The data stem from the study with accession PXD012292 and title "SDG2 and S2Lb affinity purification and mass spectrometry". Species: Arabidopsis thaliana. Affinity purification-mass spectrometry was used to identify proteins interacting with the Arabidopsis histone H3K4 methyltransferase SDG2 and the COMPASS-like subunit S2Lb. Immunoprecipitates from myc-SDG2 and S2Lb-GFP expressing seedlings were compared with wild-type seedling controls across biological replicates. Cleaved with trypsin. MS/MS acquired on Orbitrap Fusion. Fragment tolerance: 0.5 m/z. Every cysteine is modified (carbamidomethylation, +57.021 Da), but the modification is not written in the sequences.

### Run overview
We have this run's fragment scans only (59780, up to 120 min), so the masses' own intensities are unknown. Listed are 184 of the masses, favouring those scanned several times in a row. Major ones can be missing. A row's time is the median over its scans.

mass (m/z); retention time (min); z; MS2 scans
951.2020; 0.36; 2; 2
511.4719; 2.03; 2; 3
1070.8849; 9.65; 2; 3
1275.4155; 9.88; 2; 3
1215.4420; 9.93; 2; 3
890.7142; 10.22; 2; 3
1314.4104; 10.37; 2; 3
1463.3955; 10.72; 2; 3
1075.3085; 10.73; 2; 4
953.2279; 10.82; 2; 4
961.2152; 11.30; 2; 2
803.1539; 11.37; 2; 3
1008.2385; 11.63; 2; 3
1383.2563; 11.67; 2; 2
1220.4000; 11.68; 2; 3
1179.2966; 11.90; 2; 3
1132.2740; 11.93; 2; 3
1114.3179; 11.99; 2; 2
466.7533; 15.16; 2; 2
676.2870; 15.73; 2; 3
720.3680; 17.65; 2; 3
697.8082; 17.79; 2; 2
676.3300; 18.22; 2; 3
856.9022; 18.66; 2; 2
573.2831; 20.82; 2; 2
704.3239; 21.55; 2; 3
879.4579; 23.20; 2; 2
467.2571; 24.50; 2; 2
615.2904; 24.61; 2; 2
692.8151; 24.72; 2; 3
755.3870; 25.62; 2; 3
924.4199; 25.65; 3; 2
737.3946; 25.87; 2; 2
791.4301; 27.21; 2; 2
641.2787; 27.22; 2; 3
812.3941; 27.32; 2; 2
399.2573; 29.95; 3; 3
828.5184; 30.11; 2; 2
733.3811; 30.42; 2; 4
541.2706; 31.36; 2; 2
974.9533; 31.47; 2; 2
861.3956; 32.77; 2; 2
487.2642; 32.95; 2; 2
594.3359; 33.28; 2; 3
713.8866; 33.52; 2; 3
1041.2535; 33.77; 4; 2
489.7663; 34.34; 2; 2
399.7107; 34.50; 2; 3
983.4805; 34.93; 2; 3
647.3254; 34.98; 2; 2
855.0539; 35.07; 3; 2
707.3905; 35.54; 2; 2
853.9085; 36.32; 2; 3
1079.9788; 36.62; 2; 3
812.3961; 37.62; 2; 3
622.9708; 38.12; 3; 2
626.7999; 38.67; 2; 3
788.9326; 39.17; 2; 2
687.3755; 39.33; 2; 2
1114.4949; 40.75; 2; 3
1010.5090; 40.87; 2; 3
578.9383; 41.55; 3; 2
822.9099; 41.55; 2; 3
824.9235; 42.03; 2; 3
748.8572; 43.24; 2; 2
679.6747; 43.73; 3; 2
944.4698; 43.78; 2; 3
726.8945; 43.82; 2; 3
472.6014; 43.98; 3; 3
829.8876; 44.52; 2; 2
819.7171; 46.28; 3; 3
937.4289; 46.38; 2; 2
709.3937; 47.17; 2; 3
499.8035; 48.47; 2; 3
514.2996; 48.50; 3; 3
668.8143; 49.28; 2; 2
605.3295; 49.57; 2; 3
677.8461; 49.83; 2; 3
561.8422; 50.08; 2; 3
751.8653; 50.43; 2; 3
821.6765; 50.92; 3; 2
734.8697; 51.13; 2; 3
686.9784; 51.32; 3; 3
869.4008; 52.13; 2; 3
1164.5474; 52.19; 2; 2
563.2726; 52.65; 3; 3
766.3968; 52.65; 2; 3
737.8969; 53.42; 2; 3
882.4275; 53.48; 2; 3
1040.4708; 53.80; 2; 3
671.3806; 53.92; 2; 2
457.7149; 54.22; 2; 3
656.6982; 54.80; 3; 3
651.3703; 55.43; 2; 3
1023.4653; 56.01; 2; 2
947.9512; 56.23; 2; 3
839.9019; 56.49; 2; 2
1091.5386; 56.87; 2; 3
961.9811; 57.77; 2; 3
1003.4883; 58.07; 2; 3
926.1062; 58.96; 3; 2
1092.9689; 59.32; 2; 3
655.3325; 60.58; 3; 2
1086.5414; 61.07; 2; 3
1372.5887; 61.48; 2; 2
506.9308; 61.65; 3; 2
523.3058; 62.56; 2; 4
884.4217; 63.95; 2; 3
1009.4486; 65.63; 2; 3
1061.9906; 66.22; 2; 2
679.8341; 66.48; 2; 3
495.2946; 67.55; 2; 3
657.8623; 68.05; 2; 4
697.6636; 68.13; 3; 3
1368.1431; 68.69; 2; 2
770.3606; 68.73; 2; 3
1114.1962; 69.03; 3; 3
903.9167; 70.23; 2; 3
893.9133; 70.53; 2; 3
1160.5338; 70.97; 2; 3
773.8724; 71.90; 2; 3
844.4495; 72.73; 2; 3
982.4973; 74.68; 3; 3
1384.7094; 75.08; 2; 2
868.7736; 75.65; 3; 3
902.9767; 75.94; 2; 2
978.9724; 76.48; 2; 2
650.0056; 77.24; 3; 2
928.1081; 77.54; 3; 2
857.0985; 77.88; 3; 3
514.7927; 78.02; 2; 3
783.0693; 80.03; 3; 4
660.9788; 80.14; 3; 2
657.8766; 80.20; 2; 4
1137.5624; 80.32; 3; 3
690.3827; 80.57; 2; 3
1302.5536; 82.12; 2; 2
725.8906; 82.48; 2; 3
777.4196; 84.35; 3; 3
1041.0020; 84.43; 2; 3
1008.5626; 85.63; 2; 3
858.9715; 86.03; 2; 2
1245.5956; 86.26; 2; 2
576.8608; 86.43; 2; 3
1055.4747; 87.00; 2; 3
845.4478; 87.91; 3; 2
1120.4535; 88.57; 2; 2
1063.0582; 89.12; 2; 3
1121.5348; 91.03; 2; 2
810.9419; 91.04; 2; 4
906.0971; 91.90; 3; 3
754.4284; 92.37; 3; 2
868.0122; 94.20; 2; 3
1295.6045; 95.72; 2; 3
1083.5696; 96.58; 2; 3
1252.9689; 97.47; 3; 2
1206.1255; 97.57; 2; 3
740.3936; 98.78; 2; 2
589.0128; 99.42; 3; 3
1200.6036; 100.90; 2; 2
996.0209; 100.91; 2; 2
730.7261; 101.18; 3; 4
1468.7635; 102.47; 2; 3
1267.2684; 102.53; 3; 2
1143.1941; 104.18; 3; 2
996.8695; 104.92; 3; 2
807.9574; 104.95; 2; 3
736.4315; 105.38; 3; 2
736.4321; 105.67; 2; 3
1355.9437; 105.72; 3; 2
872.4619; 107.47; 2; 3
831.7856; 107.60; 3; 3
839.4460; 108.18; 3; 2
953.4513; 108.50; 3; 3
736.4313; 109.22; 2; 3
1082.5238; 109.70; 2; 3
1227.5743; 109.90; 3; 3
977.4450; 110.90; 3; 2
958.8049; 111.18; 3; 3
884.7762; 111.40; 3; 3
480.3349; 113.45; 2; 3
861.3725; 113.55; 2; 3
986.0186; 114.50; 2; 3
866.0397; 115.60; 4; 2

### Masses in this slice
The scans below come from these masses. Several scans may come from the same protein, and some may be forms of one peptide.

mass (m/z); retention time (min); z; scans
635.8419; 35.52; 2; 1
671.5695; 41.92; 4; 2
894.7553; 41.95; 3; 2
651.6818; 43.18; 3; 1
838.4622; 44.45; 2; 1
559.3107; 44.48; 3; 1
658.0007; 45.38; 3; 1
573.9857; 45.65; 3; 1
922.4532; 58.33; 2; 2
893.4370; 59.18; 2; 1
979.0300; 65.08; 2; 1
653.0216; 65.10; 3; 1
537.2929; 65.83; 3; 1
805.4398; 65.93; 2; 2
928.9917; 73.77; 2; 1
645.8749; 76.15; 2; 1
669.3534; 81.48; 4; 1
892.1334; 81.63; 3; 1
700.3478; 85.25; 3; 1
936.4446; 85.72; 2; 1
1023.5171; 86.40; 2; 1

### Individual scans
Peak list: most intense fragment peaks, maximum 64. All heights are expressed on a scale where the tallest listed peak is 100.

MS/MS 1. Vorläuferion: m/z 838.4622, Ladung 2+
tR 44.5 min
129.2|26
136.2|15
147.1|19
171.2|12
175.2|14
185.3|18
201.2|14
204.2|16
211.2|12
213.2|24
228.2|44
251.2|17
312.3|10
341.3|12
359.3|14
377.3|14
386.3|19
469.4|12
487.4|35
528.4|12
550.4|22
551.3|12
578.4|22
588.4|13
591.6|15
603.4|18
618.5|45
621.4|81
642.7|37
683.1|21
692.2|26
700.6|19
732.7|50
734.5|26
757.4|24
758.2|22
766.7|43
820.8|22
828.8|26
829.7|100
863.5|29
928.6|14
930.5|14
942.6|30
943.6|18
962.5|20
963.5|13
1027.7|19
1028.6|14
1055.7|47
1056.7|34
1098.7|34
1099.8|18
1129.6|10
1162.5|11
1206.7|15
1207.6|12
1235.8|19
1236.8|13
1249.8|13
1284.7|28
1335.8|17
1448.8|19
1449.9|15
Candidate: LVVEHGLGHLPFTEK (prob. 0.99)
From: Uridine/cytidine kinase UKL1, chloroplastic (UKL2, Q9LK34) (or a close relative)
Peak labels:
- precursor-H2O^2+, 829.7
- y5, 621.4
- y13^2+, 732.7
- b10, 1055.7
- y11^2+, 618.5
- y10, 1098.7
- b10 iso1, 1056.7
- b9, 942.6
- y1-H2O, 129.2
- y6, 734.5
- b2, 213.2
- b5, 578.4
- a5, 550.4
- y12^2+, 683.1
- y11, 1235.8
- y1, 147.1
- a10, 1027.7
- y5-H2O, 603.4
- b9 iso1, 943.6
- a2, 185.3
- y10 iso1, 1099.8
- y8, 928.6
- y3, 377.3
- y11 iso1, 1236.8
- b10^2+, 528.4
- b3, 312.3

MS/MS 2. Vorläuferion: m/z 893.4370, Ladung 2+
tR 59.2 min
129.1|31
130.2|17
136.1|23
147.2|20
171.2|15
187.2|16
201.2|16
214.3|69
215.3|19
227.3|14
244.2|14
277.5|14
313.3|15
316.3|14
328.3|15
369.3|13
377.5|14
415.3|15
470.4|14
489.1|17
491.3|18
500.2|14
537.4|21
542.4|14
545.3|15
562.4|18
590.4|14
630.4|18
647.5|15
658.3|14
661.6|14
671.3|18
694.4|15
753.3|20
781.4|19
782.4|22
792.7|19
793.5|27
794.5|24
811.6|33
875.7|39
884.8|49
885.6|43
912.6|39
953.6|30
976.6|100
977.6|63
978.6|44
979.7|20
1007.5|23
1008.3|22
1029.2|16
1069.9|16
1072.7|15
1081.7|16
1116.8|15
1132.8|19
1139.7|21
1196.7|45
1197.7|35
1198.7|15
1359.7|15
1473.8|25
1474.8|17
Candidate: VNVGGYGYPAM[Oxidation]VAMNVK (prob. 0.99)
From: Protein disulfide-isomerase 2-3 (PDIL2-3, O48773)
Peak labels:
- y9, 976.6
- b2, 214.3
- y9 iso1, 977.6
- precursor-H2O^2+, 884.8
- y11, 1196.7
- y11 iso1, 1197.7
- y1-H2O, 129.1
- b8-NH3, 793.5
- y14, 1473.8
- Y immonium, 136.1
- y10, 1139.7
- y1, 147.2
- y4, 491.3
- b7-NH3, 630.4
- y5, 562.4
- y14 iso1, 1474.8
- y9^2+, 489.1
- y12, 1359.7
- b3, 313.3
- b7, 647.5
- y5-NH3, 545.3
- b6, 590.4
- y6, 661.6

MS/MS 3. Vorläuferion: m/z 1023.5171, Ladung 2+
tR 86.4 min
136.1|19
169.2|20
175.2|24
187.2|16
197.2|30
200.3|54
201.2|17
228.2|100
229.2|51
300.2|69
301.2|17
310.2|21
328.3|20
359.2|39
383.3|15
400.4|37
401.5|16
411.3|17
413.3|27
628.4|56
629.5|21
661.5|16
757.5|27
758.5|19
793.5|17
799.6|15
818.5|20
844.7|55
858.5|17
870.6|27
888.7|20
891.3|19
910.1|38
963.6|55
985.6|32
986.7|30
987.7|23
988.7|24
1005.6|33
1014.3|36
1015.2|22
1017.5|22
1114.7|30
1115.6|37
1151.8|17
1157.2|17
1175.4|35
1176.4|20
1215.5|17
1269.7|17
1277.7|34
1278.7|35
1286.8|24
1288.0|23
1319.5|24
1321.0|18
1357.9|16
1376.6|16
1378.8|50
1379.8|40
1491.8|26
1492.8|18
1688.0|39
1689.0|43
Candidate: NIMPVITYEDIEPEINR (prob. 0.99)
From: Indole-3-acetic acid-amido synthetase GH3.5 (GH3.5, O81829)
Peak labels:
- b2, 228.2
- y5, 628.4
- y14^2+, 844.7
- a2, 200.3
- y11, 1378.8
- y14 iso1, 1689.0
- y11 iso1, 1379.8
- b3, 359.2
- y14, 1688.0
- y15^2+, 910.1
- precursor-H2O^2+, 1014.3
- y10, 1277.7
- y8, 985.6
- y9, 1114.7
- y6, 757.5
- y7, 870.6
- y12, 1491.8
- y1, 175.2
- y5 iso1, 629.5
- Y immonium, 136.1
- y12 iso1, 1492.8

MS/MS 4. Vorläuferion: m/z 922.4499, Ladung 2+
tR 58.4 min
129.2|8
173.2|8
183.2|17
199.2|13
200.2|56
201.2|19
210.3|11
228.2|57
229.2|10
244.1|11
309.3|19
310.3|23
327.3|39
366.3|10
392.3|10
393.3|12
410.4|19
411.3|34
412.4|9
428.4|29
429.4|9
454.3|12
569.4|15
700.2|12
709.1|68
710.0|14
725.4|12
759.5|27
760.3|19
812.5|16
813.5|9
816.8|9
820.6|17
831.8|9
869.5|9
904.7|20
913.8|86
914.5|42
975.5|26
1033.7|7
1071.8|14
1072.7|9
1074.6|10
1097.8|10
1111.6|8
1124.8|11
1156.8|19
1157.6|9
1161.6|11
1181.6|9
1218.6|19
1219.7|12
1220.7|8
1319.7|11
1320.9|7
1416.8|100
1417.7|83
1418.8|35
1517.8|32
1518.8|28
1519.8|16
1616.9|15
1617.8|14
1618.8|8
Candidate: QVVTPTGSVYSGVDFCK (prob. 0.99)
From: Uridine/cytidine kinase UKL1, chloroplastic (UKL2, Q9LK34) (or a close relative)
Peak labels:
- y13, 1416.8
- precursor-H2O^2+, 913.8
- y13 iso1, 1417.7
- y13^2+, 709.1
- b2, 228.2
- a2, 200.2
- b3, 327.3
- b4-NH3, 411.3
- y14, 1517.8
- b4, 428.4
- y14 iso1, 1518.8
- y14^2+, 759.5
- y8, 975.5
- b3-NH3, 310.3
- b3-H2O, 309.3
- b4-H2O, 410.4
- y11, 1218.6
- y7, 812.5
- y4, 569.4
- y15, 1616.9
- y15 iso1, 1617.8
- y11 iso1, 1219.7
- y3, 454.3
- y6, 725.4
- b2-H2O, 210.3
- y10, 1161.6
- y12, 1319.7
- y9, 1074.6
- y7 iso1, 813.5
- b9, 869.5
- b4 iso1, 429.4
- b4-NH3 iso1, 412.4
- y1-H2O, 129.2

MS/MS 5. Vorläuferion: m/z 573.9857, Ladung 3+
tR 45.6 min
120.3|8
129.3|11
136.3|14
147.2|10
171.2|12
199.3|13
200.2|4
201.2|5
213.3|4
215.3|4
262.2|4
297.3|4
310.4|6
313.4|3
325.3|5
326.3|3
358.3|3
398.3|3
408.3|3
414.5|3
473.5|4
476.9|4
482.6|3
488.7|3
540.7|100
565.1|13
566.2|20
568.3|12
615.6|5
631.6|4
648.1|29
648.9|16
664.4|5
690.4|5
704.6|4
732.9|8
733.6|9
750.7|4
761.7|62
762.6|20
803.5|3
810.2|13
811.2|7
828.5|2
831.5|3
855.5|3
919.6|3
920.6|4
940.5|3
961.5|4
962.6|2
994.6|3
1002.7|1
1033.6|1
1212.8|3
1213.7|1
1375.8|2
Candidate: TPGGLPARPVLTSYYK (prob. 0.99)
From: Indole-3-acetic acid-amido synthetase GH3.5 (GH3.5, O81829) (or a close relative)
Peak labels:
- y15^3+, 540.7
- y14^2+, 761.7
- y11^2+, 648.1
- Y immonium, 136.3
- b2, 199.3
- y15^2+, 810.2
- a2, 171.2
- precursor-H2O^3+, 568.3
- y1-H2O, 129.3
- y1, 147.2
- y2, 310.4
- b13-H2O^2+, 615.6
- y12^2+, 704.6
- b8, 750.7
- y3, 473.5
- y8-H2O^2+, 476.9
- b5-H2O, 408.3
- b4, 313.4

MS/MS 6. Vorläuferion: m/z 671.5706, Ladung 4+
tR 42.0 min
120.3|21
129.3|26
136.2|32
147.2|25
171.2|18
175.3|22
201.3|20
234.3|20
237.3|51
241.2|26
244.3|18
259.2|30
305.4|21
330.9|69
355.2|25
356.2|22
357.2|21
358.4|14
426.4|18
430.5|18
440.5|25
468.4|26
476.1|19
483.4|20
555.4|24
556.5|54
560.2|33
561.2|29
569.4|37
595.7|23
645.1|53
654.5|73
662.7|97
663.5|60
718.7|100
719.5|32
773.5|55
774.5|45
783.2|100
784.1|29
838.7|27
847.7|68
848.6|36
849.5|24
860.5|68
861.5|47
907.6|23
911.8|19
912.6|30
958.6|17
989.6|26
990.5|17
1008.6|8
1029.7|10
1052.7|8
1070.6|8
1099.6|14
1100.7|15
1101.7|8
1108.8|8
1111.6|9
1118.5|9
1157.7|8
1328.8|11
Candidate: VHSVDSERPISVEEEESGFTYASK picked at isotope +1 (prob. 0.99)
From: BRAP2 RING ZnF UBP domain-containing protein 1 (BRIZ1, E5KGE0)
Peak labels:
- b13^2+, 718.7
- b14^2+, 783.2
- y8, 860.5
- b15^2+, 847.7
- y7, 773.5
- b12-H2O^2+, 645.1
- b2, 237.3
- y8 iso1, 861.5
- y5, 569.4
- Y immonium, 136.2
- y15^2+ or b15-H2O^2+, 838.7
- y1-H2O, 129.3
- y9, 989.6
- y4, 468.4
- y1, 147.2
- F immonium, 120.3
- y3, 305.4
- y2, 234.3
- b16^2+, 911.8
- y9 iso1, 990.5
- y10-H2O, 1100.7
- y18^2+, 1029.7
- y10, 1118.5
- y10-H2O iso1, 1101.7

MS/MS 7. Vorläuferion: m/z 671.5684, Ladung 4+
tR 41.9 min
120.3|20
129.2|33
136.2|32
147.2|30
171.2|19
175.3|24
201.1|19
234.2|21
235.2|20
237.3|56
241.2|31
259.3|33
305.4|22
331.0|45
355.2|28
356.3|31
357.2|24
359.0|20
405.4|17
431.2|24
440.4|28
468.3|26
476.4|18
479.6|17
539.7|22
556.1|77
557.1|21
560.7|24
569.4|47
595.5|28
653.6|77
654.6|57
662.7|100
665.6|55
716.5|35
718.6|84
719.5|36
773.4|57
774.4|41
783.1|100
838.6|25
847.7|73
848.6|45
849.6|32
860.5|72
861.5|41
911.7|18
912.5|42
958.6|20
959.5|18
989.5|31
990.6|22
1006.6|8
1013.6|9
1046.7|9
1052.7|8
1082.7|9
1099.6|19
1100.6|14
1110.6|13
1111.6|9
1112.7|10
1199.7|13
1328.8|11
Candidate: VHSVDSERPISVEEEESGFTYASK picked at isotope +1 (prob. 0.99)
From: BRAP2 RING ZnF UBP domain-containing protein 1 (BRIZ1, E5KGE0)
Peak labels:
- b14^2+, 783.1
- b13^2+, 718.6
- b15^2+, 847.7
- y8, 860.5
- y7, 773.4
- b2, 237.3
- y5, 569.4
- y8 iso1, 861.5
- y6, 716.5
- y1-H2O, 129.2
- Y immonium, 136.2
- y9, 989.5
- y1, 147.2
- y4, 468.3
- y15^2+ or b15-H2O^2+, 838.6
- y3, 305.4
- y2, 234.2
- y6^2+, 359.0
- F immonium, 120.3
- b13^3+, 479.6
- b4-H2O, 405.4

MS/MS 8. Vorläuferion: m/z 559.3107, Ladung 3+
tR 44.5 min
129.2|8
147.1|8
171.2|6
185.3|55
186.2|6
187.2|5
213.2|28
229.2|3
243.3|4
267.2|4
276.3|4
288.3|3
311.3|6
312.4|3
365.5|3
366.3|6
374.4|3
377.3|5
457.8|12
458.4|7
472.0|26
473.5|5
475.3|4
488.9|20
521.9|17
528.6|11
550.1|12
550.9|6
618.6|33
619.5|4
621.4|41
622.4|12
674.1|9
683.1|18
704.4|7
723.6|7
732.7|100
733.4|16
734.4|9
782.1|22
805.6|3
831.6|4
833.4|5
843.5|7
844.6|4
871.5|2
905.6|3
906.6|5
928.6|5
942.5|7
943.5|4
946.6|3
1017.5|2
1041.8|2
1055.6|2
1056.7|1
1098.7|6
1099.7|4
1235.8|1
Same neutral mass as scan 1, in a different charge state and at about the same time. Shared peaks include scan 1's y5, y6, y8, y10, y11, y11^2+, y12^2+ and y13^2+.
Candidate: LVVEHGLGHLPFTEK (prob. 0.99)
From: Uridine/cytidine kinase UKL1, chloroplastic (UKL2, Q9LK34) (or a close relative)
Peak labels:
- y13^2+, 732.7
- a2, 185.3
- y5, 621.4
- y11^2+, 618.6
- b2, 213.2
- b9^2+, 472.0
- y14^2+, 782.1
- y13^3+, 488.9
- y12^2+, 683.1
- y5 iso1, 622.4
- y10^2+, 550.1
- b10^2+, 528.6
- y6, 734.4
- y12-H2O^2+, 674.1
- y1, 147.1
- y1-H2O, 129.2
- b9, 942.5
- y10, 1098.7
- y5^2+, 311.3
- y8, 928.6
- y3, 377.3
- y10 iso1, 1099.7
- b9 iso1, 943.5
- y2, 276.3
- b8, 805.6
- b10, 1055.6
- y7, 871.5
- b10 iso1, 1056.7
- y11, 1235.8

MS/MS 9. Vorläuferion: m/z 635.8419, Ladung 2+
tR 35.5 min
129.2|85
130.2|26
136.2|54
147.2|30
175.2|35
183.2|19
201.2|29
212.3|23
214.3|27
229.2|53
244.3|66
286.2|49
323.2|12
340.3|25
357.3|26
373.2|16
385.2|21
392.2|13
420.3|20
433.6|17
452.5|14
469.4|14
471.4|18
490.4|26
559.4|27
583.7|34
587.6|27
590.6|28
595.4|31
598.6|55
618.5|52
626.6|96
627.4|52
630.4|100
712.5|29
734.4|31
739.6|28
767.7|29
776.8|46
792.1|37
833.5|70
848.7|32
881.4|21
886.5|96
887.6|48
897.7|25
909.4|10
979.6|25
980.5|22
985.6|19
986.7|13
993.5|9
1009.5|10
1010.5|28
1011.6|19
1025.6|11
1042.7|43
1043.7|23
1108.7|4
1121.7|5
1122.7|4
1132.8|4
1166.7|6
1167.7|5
Candidate: NNGVTNSINLPK (prob. 0.99)
From: Indole-3-acetic acid-amido synthetase GH3.5 (GH3.5, O81829)
Peak labels:
- y8, 886.5
- precursor-H2O^2+, 626.6
- y1-H2O, 129.2
- y2, 244.3
- b2, 229.2
- b3, 286.2
- y8 iso1, 887.6
- y10, 1042.7
- y1, 147.2
- a2, 201.2
- b10-NH3, 1010.5
- y3, 357.3
- y3-NH3, 340.3
- y10 iso1, 1043.7
- b4, 385.2
- b10-NH3 iso1, 1011.6
- y9, 985.6
- y4, 471.4
- b5-NH3, 469.4
- y9 iso1, 986.7
- y10-NH3, 1025.6
- b10-H2O, 1009.5

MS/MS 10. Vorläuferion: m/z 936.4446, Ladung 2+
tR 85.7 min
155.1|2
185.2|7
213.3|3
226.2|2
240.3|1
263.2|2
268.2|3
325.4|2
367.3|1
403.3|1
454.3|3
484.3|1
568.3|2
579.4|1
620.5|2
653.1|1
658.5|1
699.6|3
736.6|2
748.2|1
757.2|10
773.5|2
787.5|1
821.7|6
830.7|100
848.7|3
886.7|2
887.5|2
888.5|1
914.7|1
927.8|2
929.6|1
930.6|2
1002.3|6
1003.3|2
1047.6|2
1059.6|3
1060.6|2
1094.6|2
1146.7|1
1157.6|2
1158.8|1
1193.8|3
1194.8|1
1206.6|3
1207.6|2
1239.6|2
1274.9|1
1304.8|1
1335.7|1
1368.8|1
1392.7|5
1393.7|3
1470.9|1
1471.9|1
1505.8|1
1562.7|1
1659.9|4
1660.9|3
Candidate: VIPGLGEFGDRYFGTDE (prob. 0.99)
From: Uridine/cytidine kinase UKL1, chloroplastic (UKL2, Q9LK34) (or a close relative)
Peak labels:
- y15^2+, 830.7
- a2, 185.2
- y15-H2O^2+, 821.7
- y12, 1392.7
- y15, 1659.9
- y9, 1059.6
- y10, 1206.6
- y15 iso1, 1660.9
- b2, 213.3
- y12 iso1, 1393.7
- y9 iso1, 1060.6
- y7, 887.5
- y10 iso1, 1207.6
- y2, 263.2
- y5, 568.3
- y7 iso1, 888.5

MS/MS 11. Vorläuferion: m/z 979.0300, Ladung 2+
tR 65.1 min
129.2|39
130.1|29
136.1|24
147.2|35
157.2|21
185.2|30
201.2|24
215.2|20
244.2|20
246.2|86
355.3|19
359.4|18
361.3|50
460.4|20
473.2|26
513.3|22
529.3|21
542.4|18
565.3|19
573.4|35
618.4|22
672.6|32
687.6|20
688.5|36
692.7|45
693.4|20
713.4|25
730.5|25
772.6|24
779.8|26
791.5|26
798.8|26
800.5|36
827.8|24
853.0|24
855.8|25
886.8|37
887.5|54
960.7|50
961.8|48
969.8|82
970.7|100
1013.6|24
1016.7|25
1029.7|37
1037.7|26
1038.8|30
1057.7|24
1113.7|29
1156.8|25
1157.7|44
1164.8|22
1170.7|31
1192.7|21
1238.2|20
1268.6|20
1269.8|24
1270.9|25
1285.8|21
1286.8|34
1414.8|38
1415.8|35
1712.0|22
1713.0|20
Candidate: ALTEKEQQELVDLVDVK (prob. 0.99)
From: Indole-3-acetic acid-amido synthetase GH3.5 (GH3.5, O81829) (or a close relative)
Peak labels:
- y2, 246.2
- precursor-H2O^2+, 969.8
- y3, 361.3
- y10, 1157.7
- y1-H2O, 129.2
- y12, 1414.8
- y9, 1029.7
- y6, 688.5
- b7, 800.5
- y12 iso1, 1415.8
- y1, 147.2
- y5, 573.4
- b6, 672.6
- b10, 1170.7
- b2, 185.2
- a7, 772.6
- b9, 1057.7
- b11, 1269.8
- b15, 1712.0
- a2, 157.2
- y11, 1285.8
- y4, 460.4
- b15 iso1, 1713.0

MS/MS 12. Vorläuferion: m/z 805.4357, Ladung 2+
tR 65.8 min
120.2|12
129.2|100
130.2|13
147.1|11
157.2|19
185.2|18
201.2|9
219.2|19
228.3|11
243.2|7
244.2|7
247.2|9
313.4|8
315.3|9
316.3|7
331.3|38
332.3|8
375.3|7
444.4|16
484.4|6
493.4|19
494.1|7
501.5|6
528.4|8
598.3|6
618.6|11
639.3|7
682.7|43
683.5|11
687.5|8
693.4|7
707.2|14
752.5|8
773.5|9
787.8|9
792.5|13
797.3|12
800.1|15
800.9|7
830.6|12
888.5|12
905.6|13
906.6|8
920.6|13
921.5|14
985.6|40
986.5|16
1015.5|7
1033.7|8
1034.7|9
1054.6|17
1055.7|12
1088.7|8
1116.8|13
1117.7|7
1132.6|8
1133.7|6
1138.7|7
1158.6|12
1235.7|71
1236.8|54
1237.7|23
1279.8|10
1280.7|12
Candidate: FVKPAFDDFVLPSK (prob. 0.99)
From: Uridine/cytidine kinase UKL1, chloroplastic (UKL2, Q9LK34) (or a close relative)
Peak labels:
- y1-H2O, 129.2
- y11, 1235.7
- y11 iso1, 1236.8
- y12^2+, 682.7
- y3, 331.3
- a2, 219.2
- y4, 444.4
- y8 or b8, 920.6
- y1, 147.1
- y11^2+, 618.6
- b11, 1279.8
- b2, 247.2
- y3-H2O, 313.4
- b3, 375.3

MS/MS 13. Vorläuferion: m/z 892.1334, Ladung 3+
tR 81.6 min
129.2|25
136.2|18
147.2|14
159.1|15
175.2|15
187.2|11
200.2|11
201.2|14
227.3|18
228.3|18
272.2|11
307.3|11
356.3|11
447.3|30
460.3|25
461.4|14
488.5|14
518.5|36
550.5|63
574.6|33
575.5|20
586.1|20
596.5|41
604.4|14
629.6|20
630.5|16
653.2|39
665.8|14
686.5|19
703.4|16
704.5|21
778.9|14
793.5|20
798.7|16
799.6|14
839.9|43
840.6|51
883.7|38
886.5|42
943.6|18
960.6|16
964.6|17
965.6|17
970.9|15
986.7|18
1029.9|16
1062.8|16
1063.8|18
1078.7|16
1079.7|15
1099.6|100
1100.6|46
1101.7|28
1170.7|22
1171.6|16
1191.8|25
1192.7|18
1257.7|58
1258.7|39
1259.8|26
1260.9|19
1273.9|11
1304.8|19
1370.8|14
Candidate: GVPEAHIIFLNLISAPEGIHCVCK (prob. 0.99)
From: Uridine/cytidine kinase UKL1, chloroplastic (UKL2, Q9LK34) (or a close relative)
Peak labels:
- y9, 1099.6
- y9^2+, 550.5
- y11, 1257.7
- y9 iso1, 1100.6
- precursor-H2O^3+, 886.5
- b11^2+, 596.5
- b12^2+, 653.2
- y11 iso1, 1258.7
- b11, 1191.8
- a2 or y1-H2O, 129.2
- y10, 1170.7
- b7, 704.5
- y10^2+, 586.1
- y11^2+, 629.6
- b12, 1304.8
- b11 iso1, 1192.7
- b9, 964.6
- y5, 703.4
- y10 iso1, 1171.6
- y12, 1370.8
- y1, 147.2
- y2, 307.3

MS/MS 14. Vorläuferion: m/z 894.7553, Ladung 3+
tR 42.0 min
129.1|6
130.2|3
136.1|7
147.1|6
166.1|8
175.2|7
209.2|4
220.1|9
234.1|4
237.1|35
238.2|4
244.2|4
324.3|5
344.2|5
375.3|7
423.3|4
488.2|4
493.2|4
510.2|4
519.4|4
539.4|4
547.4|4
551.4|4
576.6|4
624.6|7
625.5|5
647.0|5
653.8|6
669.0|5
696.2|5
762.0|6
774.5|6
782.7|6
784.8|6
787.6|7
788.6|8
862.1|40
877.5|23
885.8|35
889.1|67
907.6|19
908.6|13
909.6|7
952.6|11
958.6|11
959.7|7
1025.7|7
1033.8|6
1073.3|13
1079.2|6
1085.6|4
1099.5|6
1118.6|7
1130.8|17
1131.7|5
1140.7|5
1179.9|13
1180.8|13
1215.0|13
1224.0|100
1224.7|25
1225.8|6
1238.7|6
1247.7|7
Candidate: VHSVDSERPISVEEEESGFTYASK (prob. 0.90)
From: BRAP2 RING ZnF UBP domain-containing protein 1 (BRIZ1, E5KGE0)
Peak labels:
- y22^2+, 1224.0
- precursor-H2O^3+, 889.1
- y23^3+, 862.1
- b2, 237.1
- y20^2+, 1130.8
- y21^2+, 1179.9
- y22-H2O^2+ or y22-NH3^2+, 1215.0
- y19^2+, 1073.3
- b2-NH3, 220.1
- y11, 1247.7
- Y immonium, 136.1
- y10, 1118.6
- y1-H2O, 129.1
- b12^2+, 653.8
- y1, 147.1
- b3, 324.3
- a2, 209.2
- b4, 423.3
- y2, 234.1

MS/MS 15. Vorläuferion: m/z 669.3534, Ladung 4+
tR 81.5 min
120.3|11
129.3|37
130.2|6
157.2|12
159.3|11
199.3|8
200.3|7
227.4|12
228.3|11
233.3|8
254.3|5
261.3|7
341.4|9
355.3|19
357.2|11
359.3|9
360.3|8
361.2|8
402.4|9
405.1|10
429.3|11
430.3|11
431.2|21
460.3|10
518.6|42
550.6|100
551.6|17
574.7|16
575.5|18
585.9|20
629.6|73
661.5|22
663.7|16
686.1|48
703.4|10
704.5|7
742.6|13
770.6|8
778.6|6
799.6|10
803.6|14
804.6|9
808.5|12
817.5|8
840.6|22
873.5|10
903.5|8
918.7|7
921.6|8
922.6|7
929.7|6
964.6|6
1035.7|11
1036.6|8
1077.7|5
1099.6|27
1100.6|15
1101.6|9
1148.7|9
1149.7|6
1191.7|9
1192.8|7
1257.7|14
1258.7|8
Same neutral mass as scan 13, at another charge and at about the same time. Recurring here: scan 13's b9, b11, y5, y9, y9^2+, y10^2+, y11 and y11^2+.
Candidate: GVPEAHIIFLNLISAPEGIHCVCK (prob. 0.99)
From: Uridine/cytidine kinase UKL1, chloroplastic (UKL2, Q9LK34) (or a close relative)
Peak labels:
- y9^2+, 550.6
- y11^2+, 629.6
- y12^2+, 686.1
- a2 or y1-H2O, 129.3
- y9, 1099.6
- y10^2+, 585.9
- a4, 355.3
- y9 iso1, 1100.6
- y11, 1257.7
- y13^2+, 742.6
- b2, 157.2
- F immonium, 120.3
- y5, 703.4
- y14^2+ or b8-H2O, 799.6
- y7, 873.5
- b11, 1191.7
- b8, 817.5
- y11 iso1, 1258.7
- b11 iso1, 1192.8
- b9, 964.6
- y16^2+, 929.7
- b10, 1077.7
- b3, 254.3

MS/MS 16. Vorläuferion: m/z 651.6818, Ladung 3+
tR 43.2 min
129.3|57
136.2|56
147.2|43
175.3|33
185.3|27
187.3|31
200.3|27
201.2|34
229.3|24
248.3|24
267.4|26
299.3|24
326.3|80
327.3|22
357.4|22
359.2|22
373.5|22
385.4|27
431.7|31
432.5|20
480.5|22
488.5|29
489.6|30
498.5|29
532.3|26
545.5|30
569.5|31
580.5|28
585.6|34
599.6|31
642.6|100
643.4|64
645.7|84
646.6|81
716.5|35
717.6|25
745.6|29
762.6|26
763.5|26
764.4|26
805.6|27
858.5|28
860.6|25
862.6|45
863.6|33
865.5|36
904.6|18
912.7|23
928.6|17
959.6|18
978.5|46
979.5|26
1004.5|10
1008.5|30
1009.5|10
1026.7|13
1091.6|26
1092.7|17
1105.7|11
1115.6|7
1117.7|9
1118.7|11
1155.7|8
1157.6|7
Candidate: GGDNHVAVDLIVQHIHTK (prob. 0.99)
From: Uridine/cytidine kinase UKL1, chloroplastic (UKL2, Q9LK34)
Peak labels:
- precursor-H2O^3+, 645.7
- b7^2+, 326.3
- y1-H2O, 129.3
- b10, 978.5
- y7, 862.6
- y1, 147.2
- b9, 865.5
- y4, 498.5
- y8^2+, 488.5
- b6, 580.5
- y3, 385.4
- y14^2+, 805.6
- b11, 1091.6
- y6, 763.5
- b10 iso1, 979.5
- y2, 248.3
- b11 iso1, 1092.7

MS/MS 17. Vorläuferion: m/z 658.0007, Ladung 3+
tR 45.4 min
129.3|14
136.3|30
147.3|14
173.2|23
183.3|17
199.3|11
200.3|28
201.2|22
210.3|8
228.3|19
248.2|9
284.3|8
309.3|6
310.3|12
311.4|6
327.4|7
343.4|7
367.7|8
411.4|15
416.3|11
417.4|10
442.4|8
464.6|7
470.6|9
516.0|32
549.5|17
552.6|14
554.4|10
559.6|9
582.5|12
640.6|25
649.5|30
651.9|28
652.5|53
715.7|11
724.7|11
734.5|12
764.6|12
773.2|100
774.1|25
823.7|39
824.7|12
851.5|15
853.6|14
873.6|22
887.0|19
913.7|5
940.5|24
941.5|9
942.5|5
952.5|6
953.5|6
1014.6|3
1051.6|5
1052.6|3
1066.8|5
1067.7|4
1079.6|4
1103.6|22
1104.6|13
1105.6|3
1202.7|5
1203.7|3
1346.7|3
Compared with scan 4, the neutral mass is about 128.10 Da heavier. The peaks in common include scan 4's b2 and b3. Moved by the same mass: scan 4's y3 to 582.5 (y4 here), y6 to 853.6 (y7 here), y7 to 940.5 (y8 here), y8 to 1103.6 (y9 here), y9 to 1202.7 (y10 here).
Candidate: QVVTPTGSVYSGVDFCKK (prob. 0.99)
From: Uridine/cytidine kinase UKL1, chloroplastic (UKL2, Q9LK34) (or a close relative)
Peak labels:
- y14^2+, 773.2
- y15^2+, 823.7
- y14^3+, 516.0
- Y immonium, 136.3
- a2, 200.3
- y8, 940.5
- y9, 1103.6
- b2, 228.3
- y15^3+, 549.5
- b4-NH3, 411.4
- y9^2+, 552.6
- y7, 853.6
- y1, 147.3
- y1-H2O, 129.3
- y9 iso1, 1104.6
- b3-NH3, 310.3
- y4, 582.5
- y13^2+, 724.7
- y13-H2O^2+, 715.7
- y8 iso1, 941.5
- b2-H2O, 210.3
- b3, 327.4
- b3-H2O, 309.3
- y10, 1202.7
- b10-H2O, 1014.6
- y12, 1346.7
- y10 iso1, 1203.7

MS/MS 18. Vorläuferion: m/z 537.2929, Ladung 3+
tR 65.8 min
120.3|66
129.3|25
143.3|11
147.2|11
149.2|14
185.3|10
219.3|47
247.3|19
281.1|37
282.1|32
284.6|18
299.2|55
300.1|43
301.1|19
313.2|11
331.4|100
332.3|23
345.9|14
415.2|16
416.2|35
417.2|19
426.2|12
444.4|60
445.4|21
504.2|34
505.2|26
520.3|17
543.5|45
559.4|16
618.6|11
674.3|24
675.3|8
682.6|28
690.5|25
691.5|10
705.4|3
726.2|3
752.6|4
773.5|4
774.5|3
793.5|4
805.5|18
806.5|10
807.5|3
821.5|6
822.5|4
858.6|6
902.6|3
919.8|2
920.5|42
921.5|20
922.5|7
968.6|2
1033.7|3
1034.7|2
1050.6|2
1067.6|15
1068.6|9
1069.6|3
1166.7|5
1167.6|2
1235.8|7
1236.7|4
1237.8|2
Same neutral mass as scan 12, in a different charge state and at about the same time. Recurring here: scan 12's b2, y1, y3, y4, y11, y11^2+ and y12^2+.
Candidate: FVKPAFDDFVLPSK (prob. 0.99)
From: Uridine/cytidine kinase UKL1, chloroplastic (UKL2, Q9LK34) (or a close relative)
Peak labels:
- y3, 331.4
- F immonium, 120.3
- y4, 444.4
- a2, 219.3
- y5 or b5, 543.5
- y8 or b8, 920.5
- y12^2+, 682.6
- y6 or b6, 690.5
- y1-H2O, 129.3
- y4 iso1, 445.4
- b2, 247.3
- y7 or b7, 805.5
- b9 or y9, 1067.6
- b6^2+ or y6^2+, 345.9
- y1, 147.2
- y3-H2O, 313.2
- y11^2+, 618.6
- y11, 1235.8
- b10, 1166.7
- y11 iso1, 1236.7
- b10 iso1, 1167.6

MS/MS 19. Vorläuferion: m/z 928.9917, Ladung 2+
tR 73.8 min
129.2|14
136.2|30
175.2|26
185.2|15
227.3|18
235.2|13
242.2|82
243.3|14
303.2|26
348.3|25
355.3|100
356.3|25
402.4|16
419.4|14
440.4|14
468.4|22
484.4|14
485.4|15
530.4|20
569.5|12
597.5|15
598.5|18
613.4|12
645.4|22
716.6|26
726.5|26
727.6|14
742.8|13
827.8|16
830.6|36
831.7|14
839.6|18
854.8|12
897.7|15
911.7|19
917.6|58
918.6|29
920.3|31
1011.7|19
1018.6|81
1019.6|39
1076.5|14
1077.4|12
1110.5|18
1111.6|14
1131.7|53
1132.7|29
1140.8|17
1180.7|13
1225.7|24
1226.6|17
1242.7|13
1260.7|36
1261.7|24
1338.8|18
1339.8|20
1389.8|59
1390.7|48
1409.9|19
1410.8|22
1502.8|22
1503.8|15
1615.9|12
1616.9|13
Candidate: LQLIEELTSNADQVQR (prob. 0.99)
From: Indole-3-acetic acid-amido synthetase GH3.5 (GH3.5, O81829)
Peak labels:
- b3, 355.3
- b2, 242.2
- y9, 1018.6
- y12, 1389.8
- y8, 917.6
- y10, 1131.7
- y12 iso1, 1390.7
- y9 iso1, 1019.6
- y11, 1260.7
- y7, 830.6
- precursor-H2O^2+, 920.3
- y8 iso1, 918.6
- y10 iso1, 1132.7
- y2, 303.2
- y1, 175.2
- b6, 726.5
- y6, 716.6
- b3 iso1, 356.3
- y11 iso1, 1261.7
- b4, 468.4
- y13, 1502.8
- y5, 645.4
- y4, 530.4
- b7, 839.6
- y3, 402.4
- y13 iso1, 1503.8
- b5, 597.5
- a4, 440.4
- b6 iso1, 727.6
- y7 iso1, 831.7
- y14 iso1, 1616.9
- y11-H2O, 1242.7
- a5, 569.5
- y14, 1615.9

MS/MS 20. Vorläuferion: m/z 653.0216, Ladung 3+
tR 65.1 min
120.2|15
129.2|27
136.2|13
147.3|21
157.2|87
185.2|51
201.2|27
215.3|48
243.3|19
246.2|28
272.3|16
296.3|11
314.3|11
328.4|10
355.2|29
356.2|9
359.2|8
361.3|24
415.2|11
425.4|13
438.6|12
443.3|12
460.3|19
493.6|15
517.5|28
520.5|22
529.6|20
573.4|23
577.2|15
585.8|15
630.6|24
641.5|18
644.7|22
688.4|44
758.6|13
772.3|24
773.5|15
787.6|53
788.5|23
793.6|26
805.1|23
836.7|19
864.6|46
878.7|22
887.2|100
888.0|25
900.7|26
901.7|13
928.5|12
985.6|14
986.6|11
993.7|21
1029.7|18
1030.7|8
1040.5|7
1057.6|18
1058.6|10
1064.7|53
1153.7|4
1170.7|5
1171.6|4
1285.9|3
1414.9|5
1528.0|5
The same neutral mass as scan 11, in a different charge state and at about the same time. The peaks in common include that scan's y2, y3, y4, y5, y6, y9, y11 and y12.
Candidate: ALTEKEQQELVDLVDVK (prob. 0.99)
From: Indole-3-acetic acid-amido synthetase GH3.5 (GH3.5, O81829) (or a close relative)
Peak labels:
- y15^2+, 887.2
- a2, 157.2
- y7, 787.6
- b2, 185.2
- y6, 688.4
- y2, 246.2
- y1-H2O, 129.2
- y8, 900.7
- y3, 361.3
- y13^2+, 772.3
- y7 iso1, 788.5
- y5, 573.4
- b9-H2O^2+, 520.5
- y1, 147.3
- b9^2+, 529.6
- y4, 460.3
- y14^2+, 836.7
- y9, 1029.7
- b9, 1057.6
- b5^2+, 272.3
- b10^2+, 585.8
- y8 iso1, 901.7
- y4-NH3, 443.3
- b8, 928.5
- b4, 415.2
- b9 iso1, 1058.6
- y9 iso1, 1030.7
- b9-NH3, 1040.5
- b10, 1170.7
- y12, 1414.9
- b10 iso1, 1171.6
- b10-NH3, 1153.7
- y11, 1285.9

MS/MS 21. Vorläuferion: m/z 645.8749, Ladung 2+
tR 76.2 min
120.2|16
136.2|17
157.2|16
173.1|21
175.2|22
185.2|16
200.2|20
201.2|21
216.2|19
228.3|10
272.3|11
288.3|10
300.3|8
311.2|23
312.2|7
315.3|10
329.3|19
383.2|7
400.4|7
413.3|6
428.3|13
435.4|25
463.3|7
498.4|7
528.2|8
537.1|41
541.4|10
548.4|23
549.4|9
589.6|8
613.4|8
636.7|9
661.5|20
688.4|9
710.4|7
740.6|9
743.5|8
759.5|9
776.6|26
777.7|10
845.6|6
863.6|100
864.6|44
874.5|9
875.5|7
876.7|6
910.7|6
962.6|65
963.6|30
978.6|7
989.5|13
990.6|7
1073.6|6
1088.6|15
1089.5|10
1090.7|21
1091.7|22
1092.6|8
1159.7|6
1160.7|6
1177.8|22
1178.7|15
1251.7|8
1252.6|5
Candidate: ISQVSDILFIR (prob. 0.99)
From: BRAP2 RING ZnF UBP domain-containing protein 1 (BRIZ1, E5KGE0)
Peak labels:
- y7, 863.6
- y8, 962.6
- y7 iso1, 864.6
- y9-H2O^2+, 537.1
- y8 iso1, 963.6
- y6, 776.6
- y3, 435.4
- y4, 548.4
- b3-H2O, 311.2
- y1, 175.2
- y10, 1177.8
- b2, 201.2
- y9, 1090.7
- a2, 173.1
- y5, 661.5
- b3, 329.3
- F immonium, 120.2
- y1-H2O, 157.2
- y10 iso1, 1178.7
- b4, 428.3
- y6 iso1, 777.7
- y2, 288.3
- y6-NH3, 759.5
- y4 iso1, 549.4
- b6-NH3, 613.4
- y10^2+, 589.6
- b7, 743.5
- b5-NH3, 498.4
- a4, 400.4
- y7-H2O, 845.6
- y10-H2O, 1159.7
- y9-NH3, 1073.6

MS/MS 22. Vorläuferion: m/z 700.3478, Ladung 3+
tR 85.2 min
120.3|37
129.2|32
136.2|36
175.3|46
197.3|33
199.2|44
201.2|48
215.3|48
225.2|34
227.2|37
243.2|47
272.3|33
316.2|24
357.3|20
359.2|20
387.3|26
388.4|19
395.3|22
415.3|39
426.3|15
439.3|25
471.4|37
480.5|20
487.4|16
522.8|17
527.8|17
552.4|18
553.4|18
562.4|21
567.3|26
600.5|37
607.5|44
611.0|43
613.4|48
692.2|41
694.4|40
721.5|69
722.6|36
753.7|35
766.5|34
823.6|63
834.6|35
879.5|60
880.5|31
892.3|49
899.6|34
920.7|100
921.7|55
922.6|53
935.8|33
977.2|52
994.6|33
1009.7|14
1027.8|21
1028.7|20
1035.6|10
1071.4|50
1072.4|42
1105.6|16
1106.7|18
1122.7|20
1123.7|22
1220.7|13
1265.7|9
Candidate: DLPVHGFLPECLNGEFVR (prob. 0.99)
From: Carotenoid 9,10(9',10')-cleavage dioxygenase 1 (CCD1, O65572)
Peak labels:
- y6, 721.5
- b8, 879.5
- a2, 201.2
- y1, 175.3
- y5, 607.5
- y10^2+, 611.0
- F immonium, 120.3
- y6 iso1, 722.6
- y7, 834.6
- b7, 766.5
- y8, 994.6
- b8 iso1, 880.5
- y9, 1123.7
- b5 or y9^2+, 562.4
- b10, 1105.6
- y10, 1220.7
- b11, 1265.7

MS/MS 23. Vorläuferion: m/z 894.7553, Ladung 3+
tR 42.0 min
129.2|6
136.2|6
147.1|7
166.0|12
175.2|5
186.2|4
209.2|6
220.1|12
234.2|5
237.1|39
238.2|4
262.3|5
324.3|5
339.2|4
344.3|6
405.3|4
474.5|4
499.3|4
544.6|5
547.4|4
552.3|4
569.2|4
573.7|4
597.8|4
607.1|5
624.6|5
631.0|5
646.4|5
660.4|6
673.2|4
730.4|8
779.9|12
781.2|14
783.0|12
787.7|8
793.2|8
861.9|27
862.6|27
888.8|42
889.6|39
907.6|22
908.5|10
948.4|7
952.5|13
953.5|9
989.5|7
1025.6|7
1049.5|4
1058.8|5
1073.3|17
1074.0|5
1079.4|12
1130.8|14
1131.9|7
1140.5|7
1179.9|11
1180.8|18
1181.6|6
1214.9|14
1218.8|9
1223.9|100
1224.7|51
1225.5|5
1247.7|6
The same precursor as scan 14 and at about the same time. The peaks in common include scan 14's y1, y2, y11, y19^2+, y20^2+, y21^2+, y22^2+ and y23^3+.
Candidate: VHSVDSERPISVEEEESGFTYASK (prob. 0.90)
From: BRAP2 RING ZnF UBP domain-containing protein 1 (BRIZ1, E5KGE0)
Peak labels:
- y22^2+, 1223.9
- precursor-H2O^3+, 888.8
- b2, 237.1
- y23^3+, 861.9
- y19^2+, 1073.3
- y20^2+, 1130.8
- y22-H2O^2+ or y22-NH3^2+, 1214.9
- b14^2+, 783.0
- y21^2+, 1179.9
- y1, 147.1
- y1-H2O, 129.2
- Y immonium, 136.2
- y11, 1247.7
- a2, 209.2
- b3, 324.3
- y2, 234.2
- y5, 569.2
- b4-H2O, 405.3

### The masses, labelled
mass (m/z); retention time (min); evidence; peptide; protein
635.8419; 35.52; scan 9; NNGVTNSINLPK; GH3.5
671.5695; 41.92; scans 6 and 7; VHSVDSERPISVEEEESGFTYASK picked at isotope +1; BRIZ1
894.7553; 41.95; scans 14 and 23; VHSVDSERPISVEEEESGFTYASK; BRIZ1
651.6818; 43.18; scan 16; GGDNHVAVDLIVQHIHTK; UKL2
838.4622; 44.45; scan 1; LVVEHGLGHLPFTEK; UKL2 (or a close relative)
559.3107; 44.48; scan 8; LVVEHGLGHLPFTEK; UKL2 (or a close relative)
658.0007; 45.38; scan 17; QVVTPTGSVYSGVDFCKK; UKL2 (or a close relative)
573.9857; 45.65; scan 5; TPGGLPARPVLTSYYK; GH3.5 (or a close relative)
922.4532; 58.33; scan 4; QVVTPTGSVYSGVDFCK; UKL2 (or a close relative)
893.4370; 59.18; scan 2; VNVGGYGYPAM[Oxidation]VAMNVK; PDIL2-3
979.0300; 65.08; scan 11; ALTEKEQQELVDLVDVK; GH3.5 (or a close relative)
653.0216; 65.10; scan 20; ALTEKEQQELVDLVDVK; GH3.5 (or a close relative)
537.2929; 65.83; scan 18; FVKPAFDDFVLPSK; UKL2 (or a close relative)
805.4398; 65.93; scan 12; FVKPAFDDFVLPSK; UKL2 (or a close relative)
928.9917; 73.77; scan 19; LQLIEELTSNADQVQR; GH3.5
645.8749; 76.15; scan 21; ISQVSDILFIR; BRIZ1
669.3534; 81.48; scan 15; GVPEAHIIFLNLISAPEGIHCVCK; UKL2 (or a close relative)
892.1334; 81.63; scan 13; GVPEAHIIFLNLISAPEGIHCVCK; UKL2 (or a close relative)
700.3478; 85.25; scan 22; DLPVHGFLPECLNGEFVR; CCD1
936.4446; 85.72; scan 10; VIPGLGEFGDRYFGTDE; UKL2 (or a close relative)
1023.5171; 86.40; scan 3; NIMPVITYEDIEPEINR; GH3.5

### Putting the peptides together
- Scans 1, 4, 8, 10, 12, 13, 15, 16, 17 and 18: 7 peptides of Uridine/cytidine kinase UKL1, chloroplastic (UKL2, Q9LK34). These scans cover residues 222-235, 245-262, 311-343, 422-445 and 467-483 of its 483 residues. 6 of the peptides could also come from a close relative.
- Scans 3, 5, 9, 11, 19 and 20: 5 peptides of Indole-3-acetic acid-amido synthetase GH3.5 (GH3.5, O81829). These scans cover residues 25-40, 72-88, 165-180 and 377-405 of its 612 residues. 2 of the peptides could also come from a close relative.
- Scans 6, 7, 14, 21 and 23: 2 peptides of BRAP2 RING ZnF UBP domain-containing protein 1 (BRIZ1, E5KGE0). These scans cover residues 6-29 and 94-104 of its 488 residues.